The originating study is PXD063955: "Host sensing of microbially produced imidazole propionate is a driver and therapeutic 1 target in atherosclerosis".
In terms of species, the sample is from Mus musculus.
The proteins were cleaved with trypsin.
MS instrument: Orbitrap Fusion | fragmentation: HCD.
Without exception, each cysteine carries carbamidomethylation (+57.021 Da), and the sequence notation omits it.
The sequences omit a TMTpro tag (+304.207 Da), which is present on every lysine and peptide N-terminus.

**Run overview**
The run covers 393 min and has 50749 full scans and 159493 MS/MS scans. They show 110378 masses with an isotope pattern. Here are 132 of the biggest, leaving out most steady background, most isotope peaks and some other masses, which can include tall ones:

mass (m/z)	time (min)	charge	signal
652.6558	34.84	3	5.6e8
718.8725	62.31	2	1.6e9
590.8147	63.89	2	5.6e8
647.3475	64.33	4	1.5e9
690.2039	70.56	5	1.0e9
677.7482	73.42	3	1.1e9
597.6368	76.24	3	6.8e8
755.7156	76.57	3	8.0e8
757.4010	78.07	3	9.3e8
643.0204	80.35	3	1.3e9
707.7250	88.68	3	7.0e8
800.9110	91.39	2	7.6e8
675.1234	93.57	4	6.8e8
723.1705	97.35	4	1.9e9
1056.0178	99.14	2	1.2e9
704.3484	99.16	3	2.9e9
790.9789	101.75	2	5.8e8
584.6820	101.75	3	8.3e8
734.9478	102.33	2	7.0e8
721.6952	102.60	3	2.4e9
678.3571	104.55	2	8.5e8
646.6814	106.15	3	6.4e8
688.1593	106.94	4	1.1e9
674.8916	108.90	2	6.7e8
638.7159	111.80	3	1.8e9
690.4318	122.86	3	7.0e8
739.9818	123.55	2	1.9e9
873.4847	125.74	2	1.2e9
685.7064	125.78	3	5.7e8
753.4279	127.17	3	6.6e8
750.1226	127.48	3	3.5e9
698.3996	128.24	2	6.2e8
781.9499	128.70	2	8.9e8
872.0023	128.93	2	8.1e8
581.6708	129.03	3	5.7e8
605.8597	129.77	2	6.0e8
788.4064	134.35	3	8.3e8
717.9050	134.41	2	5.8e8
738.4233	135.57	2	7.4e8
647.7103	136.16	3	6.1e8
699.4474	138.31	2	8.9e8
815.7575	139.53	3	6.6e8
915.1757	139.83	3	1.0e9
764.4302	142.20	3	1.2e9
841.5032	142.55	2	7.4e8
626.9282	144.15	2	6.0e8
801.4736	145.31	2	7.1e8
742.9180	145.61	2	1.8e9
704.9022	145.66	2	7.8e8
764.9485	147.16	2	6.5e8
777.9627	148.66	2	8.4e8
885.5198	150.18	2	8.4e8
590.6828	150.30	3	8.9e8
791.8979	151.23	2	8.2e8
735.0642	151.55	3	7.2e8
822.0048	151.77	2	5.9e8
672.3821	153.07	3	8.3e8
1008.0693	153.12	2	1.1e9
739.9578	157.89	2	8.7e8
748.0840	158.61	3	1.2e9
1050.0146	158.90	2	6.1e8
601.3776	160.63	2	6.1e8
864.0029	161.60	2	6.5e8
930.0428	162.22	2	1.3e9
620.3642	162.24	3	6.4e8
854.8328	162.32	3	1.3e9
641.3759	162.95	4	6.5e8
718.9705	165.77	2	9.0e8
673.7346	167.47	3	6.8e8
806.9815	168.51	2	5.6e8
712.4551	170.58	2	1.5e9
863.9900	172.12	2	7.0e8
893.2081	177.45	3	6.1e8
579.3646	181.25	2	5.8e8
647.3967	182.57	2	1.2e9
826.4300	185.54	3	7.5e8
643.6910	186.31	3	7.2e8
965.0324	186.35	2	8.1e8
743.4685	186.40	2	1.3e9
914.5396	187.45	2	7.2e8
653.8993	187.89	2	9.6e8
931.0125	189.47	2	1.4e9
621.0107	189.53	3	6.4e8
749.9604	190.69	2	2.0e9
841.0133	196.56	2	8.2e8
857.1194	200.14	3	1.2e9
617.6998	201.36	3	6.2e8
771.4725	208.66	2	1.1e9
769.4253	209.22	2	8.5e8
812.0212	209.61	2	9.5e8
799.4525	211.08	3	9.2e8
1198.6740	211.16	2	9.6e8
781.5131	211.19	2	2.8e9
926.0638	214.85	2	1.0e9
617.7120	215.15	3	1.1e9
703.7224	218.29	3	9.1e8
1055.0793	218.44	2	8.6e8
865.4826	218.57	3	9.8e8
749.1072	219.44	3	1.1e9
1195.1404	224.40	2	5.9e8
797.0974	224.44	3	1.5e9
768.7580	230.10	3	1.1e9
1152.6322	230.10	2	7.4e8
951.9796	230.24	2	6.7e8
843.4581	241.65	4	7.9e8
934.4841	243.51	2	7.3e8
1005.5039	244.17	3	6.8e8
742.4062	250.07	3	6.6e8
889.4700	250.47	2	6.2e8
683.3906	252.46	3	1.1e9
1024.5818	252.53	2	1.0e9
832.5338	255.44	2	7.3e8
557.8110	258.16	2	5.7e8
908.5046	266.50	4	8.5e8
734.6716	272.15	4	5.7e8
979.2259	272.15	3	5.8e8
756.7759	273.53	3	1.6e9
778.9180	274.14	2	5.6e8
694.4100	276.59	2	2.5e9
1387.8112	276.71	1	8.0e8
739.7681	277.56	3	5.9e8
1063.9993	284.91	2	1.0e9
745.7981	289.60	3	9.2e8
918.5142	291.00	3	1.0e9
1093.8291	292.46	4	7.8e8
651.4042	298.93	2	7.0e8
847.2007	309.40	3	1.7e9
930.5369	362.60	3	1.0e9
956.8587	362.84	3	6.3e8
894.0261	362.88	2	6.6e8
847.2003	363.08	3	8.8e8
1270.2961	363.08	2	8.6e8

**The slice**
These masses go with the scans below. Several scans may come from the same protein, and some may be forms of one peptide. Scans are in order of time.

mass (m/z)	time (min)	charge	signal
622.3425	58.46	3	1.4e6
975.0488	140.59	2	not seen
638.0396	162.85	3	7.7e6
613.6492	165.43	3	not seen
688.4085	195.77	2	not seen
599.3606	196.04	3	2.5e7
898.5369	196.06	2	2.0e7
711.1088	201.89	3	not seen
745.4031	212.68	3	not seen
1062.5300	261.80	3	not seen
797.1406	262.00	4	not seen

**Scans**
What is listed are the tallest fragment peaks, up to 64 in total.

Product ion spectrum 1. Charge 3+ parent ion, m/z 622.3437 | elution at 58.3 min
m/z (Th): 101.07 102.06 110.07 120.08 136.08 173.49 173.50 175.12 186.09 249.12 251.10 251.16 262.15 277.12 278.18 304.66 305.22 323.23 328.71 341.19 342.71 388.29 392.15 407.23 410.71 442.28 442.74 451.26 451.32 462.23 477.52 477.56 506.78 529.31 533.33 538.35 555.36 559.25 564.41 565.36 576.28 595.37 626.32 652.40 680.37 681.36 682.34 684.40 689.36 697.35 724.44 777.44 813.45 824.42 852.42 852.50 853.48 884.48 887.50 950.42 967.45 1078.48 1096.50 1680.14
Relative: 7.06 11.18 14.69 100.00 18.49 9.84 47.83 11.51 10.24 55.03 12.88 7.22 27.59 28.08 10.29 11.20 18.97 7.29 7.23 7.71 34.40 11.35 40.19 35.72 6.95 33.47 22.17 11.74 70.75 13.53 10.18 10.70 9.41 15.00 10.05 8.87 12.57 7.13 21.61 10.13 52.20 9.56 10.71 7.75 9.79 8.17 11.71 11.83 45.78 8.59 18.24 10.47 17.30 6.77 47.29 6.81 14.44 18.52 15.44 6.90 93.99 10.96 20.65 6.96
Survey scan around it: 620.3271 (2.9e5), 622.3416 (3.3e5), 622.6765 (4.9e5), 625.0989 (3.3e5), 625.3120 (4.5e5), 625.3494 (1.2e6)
Candidate: HLEEAQECLK (0.99)
Source protein: Centromere/kinetochore protein zw10 homolog (Zw10, O54692)
Fragment matches:
101.07 imm(Q)
102.06 imm(E)
110.07 imm(H)
278.18 b2^2
305.22 whole tag
342.71 b3^2
407.23 b4^2
442.28 b1
442.74 b5^2
451.32 y1
506.78 b6^2
555.36 b2
564.41 y2
684.40 b3
724.44 y3
813.45 b4
853.48 y4
884.48 b5

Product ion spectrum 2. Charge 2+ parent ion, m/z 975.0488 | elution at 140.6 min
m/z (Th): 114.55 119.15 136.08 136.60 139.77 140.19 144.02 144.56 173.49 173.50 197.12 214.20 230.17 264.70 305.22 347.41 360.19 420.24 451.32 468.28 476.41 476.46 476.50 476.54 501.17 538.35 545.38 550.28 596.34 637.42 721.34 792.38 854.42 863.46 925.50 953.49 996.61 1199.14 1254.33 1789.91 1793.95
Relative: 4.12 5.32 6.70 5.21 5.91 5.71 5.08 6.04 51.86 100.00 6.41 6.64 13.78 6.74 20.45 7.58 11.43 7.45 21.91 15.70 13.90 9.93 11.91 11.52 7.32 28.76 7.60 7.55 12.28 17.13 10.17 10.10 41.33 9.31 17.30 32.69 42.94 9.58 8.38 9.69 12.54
Candidate: YQEEVPVYVSK (0.99)
Source protein: Centromere/kinetochore protein zw10 homolog (Zw10, O54692)
Fragment matches:
136.08 imm(Y)
305.22 whole tag
360.19 int(PVY)
451.32 y1
468.28 b1
538.35 y2
596.34 b2
637.42 y3
854.42 b4
925.50 a5
953.49 b5
996.61 y6

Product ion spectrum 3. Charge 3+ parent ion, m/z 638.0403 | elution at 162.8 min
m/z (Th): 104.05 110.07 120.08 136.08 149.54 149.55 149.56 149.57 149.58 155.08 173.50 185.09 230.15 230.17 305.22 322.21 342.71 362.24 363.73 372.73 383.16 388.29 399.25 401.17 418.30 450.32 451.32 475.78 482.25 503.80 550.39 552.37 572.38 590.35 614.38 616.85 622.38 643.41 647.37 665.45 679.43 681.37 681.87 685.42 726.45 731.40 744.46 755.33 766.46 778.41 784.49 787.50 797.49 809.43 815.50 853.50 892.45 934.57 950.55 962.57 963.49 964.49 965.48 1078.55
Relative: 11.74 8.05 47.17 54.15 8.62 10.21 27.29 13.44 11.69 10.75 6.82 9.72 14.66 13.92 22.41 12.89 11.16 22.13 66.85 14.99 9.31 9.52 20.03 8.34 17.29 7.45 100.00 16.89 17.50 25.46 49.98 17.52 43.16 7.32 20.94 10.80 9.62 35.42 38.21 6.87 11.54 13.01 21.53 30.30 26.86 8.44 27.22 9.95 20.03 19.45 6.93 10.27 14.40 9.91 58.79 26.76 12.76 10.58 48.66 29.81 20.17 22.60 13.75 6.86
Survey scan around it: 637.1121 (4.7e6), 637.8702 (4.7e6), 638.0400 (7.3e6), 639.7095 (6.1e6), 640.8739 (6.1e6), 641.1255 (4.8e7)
Candidate: GPLATAFPSSEVK (0.99)
Source protein: Centromere/kinetochore protein zw10 homolog (Zw10, O54692)
Fragment matches:
120.08 imm(F)
185.09 int(PS)
305.22 whole tag
362.24 b1
401.17 int(PSSE)
451.32 y1
475.78 y6^2
550.39 y2
572.38 b3
643.41 b4
679.43 y3
726.45 b5-18
744.46 b5
766.46 y4
787.50 a6
797.49 b6-18
815.50 b6
853.50 y5
934.57 a7
950.55 y6
962.57 b7

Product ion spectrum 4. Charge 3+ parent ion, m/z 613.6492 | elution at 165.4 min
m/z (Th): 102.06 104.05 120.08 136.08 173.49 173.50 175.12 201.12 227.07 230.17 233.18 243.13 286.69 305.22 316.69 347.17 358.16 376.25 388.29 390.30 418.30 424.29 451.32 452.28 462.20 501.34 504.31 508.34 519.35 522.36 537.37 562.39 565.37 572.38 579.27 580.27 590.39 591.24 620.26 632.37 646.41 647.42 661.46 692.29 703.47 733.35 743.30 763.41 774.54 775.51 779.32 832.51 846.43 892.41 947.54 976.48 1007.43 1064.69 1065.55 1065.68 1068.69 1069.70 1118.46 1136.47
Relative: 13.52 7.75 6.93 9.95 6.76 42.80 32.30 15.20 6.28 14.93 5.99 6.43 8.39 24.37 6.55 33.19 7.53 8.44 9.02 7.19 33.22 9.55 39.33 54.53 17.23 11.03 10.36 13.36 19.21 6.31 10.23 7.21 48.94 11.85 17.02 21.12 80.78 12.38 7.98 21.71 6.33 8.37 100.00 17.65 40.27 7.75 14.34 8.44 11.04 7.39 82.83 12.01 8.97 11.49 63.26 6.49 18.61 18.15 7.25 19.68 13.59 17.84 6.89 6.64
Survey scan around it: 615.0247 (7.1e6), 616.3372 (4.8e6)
Candidate: ITALEDISTEDGDR (0.99)
Source protein: Centromere/kinetochore protein zw10 homolog (Zw10, O54692)
Fragment matches:
102.06 imm(E)
175.12 y1
201.12 int(IS)
243.13 int(LE)
305.22 whole tag
347.17 y3
358.16 int(LED)
390.30 a1
418.30 b1
462.20 y4
501.34 b2-18
519.35 b2
562.39 a3
572.38 b3-18
590.39 b3
591.24 y5
692.29 y6
703.47 b4
779.32 y7
832.51 b5
892.41 y8
947.54 b6
1007.43 y9
1118.46 y10-18
1136.47 y10

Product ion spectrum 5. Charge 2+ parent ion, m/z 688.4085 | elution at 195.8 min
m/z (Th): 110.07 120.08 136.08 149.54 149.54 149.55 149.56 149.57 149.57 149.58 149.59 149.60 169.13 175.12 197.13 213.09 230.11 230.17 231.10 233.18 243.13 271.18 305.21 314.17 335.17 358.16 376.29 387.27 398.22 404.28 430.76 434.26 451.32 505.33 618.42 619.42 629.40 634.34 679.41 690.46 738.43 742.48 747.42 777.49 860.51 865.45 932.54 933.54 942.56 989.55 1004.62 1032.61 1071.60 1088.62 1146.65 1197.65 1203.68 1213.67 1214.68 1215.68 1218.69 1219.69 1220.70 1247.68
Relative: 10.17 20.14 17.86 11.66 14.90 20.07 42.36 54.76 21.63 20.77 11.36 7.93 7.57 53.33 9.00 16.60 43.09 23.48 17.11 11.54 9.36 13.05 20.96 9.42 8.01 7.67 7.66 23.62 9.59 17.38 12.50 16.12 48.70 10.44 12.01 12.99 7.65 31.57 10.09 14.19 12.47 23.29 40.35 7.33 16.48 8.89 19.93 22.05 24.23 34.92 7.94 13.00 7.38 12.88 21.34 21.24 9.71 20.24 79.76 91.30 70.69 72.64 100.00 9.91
Candidate: EAEILEVLR (0.99)
Source protein: Oxygen-dependent coproporphyrinogen-III oxidase, mitochondrial (Cpox, P36552)
Fragment matches:
175.12 y1
271.18 y2-17
305.21 whole tag
314.17 int(AEI)
387.27 y3
434.26 b1
629.40 y5
634.34 b3
679.41 precursor-18^2
742.48 y6
747.42 b4
860.51 b5
942.56 y8
989.55 b6
1088.62 b7

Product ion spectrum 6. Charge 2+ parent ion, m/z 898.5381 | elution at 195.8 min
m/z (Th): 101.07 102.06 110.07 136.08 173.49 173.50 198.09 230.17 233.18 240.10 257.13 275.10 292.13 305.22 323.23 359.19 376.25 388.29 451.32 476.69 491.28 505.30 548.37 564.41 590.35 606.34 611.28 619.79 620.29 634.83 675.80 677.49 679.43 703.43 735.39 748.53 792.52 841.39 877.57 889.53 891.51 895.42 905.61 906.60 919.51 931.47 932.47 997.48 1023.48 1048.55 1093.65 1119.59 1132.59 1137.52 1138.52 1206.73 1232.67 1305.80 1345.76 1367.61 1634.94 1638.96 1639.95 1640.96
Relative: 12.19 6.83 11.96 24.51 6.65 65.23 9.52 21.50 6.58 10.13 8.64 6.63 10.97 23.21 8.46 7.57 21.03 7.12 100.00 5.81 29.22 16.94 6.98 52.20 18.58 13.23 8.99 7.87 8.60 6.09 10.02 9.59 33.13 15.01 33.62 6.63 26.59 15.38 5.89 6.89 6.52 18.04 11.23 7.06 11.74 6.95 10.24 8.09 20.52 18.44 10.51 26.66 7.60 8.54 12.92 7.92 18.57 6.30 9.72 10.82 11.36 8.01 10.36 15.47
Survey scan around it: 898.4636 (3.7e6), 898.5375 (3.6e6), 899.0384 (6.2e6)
Candidate: ADVLSEEAILK (0.99)
Source protein: eIF5-mimic protein 1 (Bzw2, Q91VK1)
Fragment matches:
102.06 imm(E)
305.22 whole tag
376.25 b1
451.32 y1
491.28 b2
564.41 y2
590.35 b3
677.49 y3
703.43 b4
748.53 y4
877.57 y5
889.53 precursor-18^2
891.51 a6
919.51 b6
1048.55 b7
1093.65 y7
1119.59 b8
1206.73 y8
1232.67 b9
1305.80 y9
1345.76 b10

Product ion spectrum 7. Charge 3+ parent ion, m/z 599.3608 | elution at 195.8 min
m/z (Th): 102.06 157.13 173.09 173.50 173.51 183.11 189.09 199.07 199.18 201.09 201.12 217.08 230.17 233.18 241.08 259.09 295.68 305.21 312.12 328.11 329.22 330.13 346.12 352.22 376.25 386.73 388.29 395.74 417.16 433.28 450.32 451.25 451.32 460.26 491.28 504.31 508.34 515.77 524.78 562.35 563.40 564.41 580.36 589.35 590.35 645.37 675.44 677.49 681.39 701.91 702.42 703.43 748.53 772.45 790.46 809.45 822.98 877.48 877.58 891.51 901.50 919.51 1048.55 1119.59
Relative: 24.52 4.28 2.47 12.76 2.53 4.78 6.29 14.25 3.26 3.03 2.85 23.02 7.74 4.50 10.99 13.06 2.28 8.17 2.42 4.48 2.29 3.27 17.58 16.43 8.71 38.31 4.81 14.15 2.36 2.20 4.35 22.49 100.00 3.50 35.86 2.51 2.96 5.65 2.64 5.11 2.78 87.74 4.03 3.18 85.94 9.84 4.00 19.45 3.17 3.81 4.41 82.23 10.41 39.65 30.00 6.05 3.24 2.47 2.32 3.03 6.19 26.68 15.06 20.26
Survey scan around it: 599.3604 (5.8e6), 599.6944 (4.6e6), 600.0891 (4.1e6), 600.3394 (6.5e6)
Same neutral mass as scan 6, in a different charge state and at about the same time. Shared peaks include that scan's b6, b7, b8, y1, y2, y3, y4 and y5.
Candidate: ADVLSEEAILK (0.99)
Source protein: eIF5-mimic protein 1 (Bzw2, Q91VK1)
Fragment matches:
102.06 imm(E)
173.09 int(EA-28)
183.11 int(LS-18)
189.09 int(SE-28)
199.07 int(SE-18)
201.09 int(EA)
201.12 int(LS)
217.08 int(SE)
241.08 int(EE-18)
259.09 int(EE)
305.21 whole tag
312.12 int(EEA-18)
328.11 int(SEE-18)
330.13 int(EEA)
346.12 int(SEE)
376.25 b1
417.16 int(SEEA)
451.32 y1
491.28 b2
562.35 a3
564.41 y2
590.35 b3
675.44 a4
677.49 y3
701.91 y10-18^2
703.43 b4
748.53 y4
772.45 b5-18
790.46 b5
877.58 y5
891.51 a6
901.50 b6-18
919.51 b6
1048.55 b7
1119.59 b8

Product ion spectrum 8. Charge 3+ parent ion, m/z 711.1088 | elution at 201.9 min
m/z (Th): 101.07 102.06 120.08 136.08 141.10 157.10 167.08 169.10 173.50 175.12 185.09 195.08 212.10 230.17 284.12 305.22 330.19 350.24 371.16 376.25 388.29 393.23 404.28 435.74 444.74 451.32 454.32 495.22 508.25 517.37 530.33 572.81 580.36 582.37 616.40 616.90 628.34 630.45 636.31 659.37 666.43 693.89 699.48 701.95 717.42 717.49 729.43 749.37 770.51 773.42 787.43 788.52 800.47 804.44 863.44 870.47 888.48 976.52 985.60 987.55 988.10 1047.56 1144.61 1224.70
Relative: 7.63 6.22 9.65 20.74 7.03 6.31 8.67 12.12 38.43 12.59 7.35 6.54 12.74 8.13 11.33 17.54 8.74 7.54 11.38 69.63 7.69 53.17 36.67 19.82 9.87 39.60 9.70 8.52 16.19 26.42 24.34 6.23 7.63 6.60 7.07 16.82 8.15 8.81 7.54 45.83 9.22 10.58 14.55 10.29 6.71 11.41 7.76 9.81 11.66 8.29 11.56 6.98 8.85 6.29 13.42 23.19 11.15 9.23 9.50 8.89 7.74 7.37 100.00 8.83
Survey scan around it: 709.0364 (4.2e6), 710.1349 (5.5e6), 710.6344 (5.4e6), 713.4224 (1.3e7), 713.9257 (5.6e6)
Candidate: GLKPLDVAFMK (0.85); else anything else (0.15)
Source protein: Septin-2 (Septin2, P42208)
Fragment matches:
120.08 imm(F)
305.22 whole tag
451.32 y1
454.32 b3^2
582.37 y2
616.90 b6^2
666.43 b7^2
701.95 b8^2
729.43 y3
800.47 y4
1224.70 y8

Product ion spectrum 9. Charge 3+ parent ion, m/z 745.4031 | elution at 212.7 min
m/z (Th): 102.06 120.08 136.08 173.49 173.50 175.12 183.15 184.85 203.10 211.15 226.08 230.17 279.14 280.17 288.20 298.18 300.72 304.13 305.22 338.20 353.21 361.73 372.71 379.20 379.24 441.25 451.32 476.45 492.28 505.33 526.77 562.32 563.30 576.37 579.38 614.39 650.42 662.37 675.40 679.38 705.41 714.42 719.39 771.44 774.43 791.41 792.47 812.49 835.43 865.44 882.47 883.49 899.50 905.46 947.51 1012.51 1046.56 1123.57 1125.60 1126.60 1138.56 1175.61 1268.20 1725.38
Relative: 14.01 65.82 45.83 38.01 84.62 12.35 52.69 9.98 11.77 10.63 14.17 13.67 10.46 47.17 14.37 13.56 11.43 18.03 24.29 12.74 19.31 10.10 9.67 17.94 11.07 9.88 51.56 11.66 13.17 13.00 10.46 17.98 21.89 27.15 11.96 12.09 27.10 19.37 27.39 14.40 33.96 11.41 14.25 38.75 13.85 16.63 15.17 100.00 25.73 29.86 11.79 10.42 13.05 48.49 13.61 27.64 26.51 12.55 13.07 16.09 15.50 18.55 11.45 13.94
Candidate: LGTECFLAQMQAQK with an M+1 precursor (0.95)
Source protein: Centromere/kinetochore protein zw10 homolog (Zw10, O54692)
Fragment matches:
102.06 imm(E)
120.08 imm(F)
305.22 whole tag
451.32 y1
576.37 b3
579.38 y2
650.42 y3
705.41 b4
865.44 b5
1012.51 b6
1125.60 b7
1126.60 b7 iso1

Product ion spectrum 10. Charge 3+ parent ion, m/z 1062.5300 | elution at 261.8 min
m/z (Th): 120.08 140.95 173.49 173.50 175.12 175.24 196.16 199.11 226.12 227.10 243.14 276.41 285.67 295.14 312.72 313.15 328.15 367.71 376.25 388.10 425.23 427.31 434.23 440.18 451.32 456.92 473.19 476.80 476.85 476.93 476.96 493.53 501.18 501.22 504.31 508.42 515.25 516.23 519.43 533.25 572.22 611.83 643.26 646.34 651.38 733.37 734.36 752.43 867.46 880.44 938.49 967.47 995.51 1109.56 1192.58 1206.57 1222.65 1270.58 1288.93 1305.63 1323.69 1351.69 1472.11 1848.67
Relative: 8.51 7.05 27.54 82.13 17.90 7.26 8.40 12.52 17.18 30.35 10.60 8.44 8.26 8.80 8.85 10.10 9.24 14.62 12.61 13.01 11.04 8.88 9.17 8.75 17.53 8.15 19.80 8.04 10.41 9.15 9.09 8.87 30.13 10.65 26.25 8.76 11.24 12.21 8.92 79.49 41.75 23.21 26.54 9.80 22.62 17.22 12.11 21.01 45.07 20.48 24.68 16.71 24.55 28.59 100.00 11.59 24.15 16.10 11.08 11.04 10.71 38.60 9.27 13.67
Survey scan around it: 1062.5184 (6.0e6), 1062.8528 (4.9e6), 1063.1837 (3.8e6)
Candidate: AQFTDAGNLEPETSLDPQSFSLPTCR (0.90)
Source protein: Centromere/kinetochore protein zw10 homolog (Zw10, O54692)
Fragment matches:
120.08 imm(F)
175.12 y1
199.11 int(PT)
226.12 int(PQ)
227.10 int(EP)
243.14 int(LE)
295.14 int(PQS-18)
313.15 int(PQS)
328.15 int(PET)
376.25 b1
504.31 b2
516.23 y4-17
533.25 y4
646.34 y5
651.38 b3
733.37 y6
752.43 b4
867.46 b5
880.44 y7
938.49 b6
967.47 y8
995.51 b7
1109.56 b8
1192.58 y10
1222.65 b9
1323.69 a10
1351.69 b10

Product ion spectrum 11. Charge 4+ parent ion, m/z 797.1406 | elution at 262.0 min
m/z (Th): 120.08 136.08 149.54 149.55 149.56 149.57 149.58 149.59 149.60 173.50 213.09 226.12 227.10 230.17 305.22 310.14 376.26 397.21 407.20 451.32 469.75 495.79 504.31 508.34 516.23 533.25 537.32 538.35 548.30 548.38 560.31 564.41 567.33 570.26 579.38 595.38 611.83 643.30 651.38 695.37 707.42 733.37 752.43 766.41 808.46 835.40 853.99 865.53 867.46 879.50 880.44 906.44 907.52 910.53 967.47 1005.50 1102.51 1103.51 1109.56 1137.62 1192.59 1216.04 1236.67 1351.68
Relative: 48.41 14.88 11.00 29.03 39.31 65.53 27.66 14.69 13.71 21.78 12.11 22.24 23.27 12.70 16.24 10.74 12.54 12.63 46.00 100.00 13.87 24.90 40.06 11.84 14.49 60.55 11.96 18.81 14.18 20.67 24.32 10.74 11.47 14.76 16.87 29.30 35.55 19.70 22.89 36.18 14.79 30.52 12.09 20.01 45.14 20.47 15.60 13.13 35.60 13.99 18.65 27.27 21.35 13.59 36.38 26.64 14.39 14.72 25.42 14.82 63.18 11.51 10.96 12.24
The same neutral mass as scan 10, in a different charge state and at about the same time. The peaks in common include scan 10's b5, b8, b10, y4, y6, y7, y8 and y10.
Candidate: AQFTDAGNLEPETSLDPQSFSLPTCR (0.90)
Source protein: Centromere/kinetochore protein zw10 homolog (Zw10, O54692)
Fragment matches:
120.08 imm(F)
305.22 whole tag
376.26 b1
504.31 b2
516.23 y4-17
533.25 y4
643.30 int(PETSLD)
651.38 b3
733.37 y6
752.43 b4
867.46 b5
880.44 y7
967.47 y8
1109.56 b8
1192.59 y10
1351.68 b10

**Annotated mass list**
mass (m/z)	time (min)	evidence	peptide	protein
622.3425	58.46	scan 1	HLEEAQECLK	Zw10
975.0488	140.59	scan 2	YQEEVPVYVSK	Zw10
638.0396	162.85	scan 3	GPLATAFPSSEVK	Zw10
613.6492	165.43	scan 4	ITALEDISTEDGDR	Zw10
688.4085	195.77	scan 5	EAEILEVLR	Cpox
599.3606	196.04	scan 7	ADVLSEEAILK	Bzw2
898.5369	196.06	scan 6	ADVLSEEAILK	Bzw2
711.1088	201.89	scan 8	GLKPLDVAFMK	Septin2
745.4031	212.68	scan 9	LGTECFLAQMQAQK with an M+1 precursor	Zw10
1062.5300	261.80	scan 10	AQFTDAGNLEPETSLDPQSFSLPTCR	Zw10
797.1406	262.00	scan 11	AQFTDAGNLEPETSLDPQSFSLPTCR	Zw10

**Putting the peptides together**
- Scans 1, 2, 3, 4, 9, 10 and 11: 6 peptides of Centromere/kinetochore protein zw10 homolog (Zw10, O54692). These scans cover residues 137-146, 453-478, 584-597, 668-681, 709-719 and 746-758 of its 779 residues.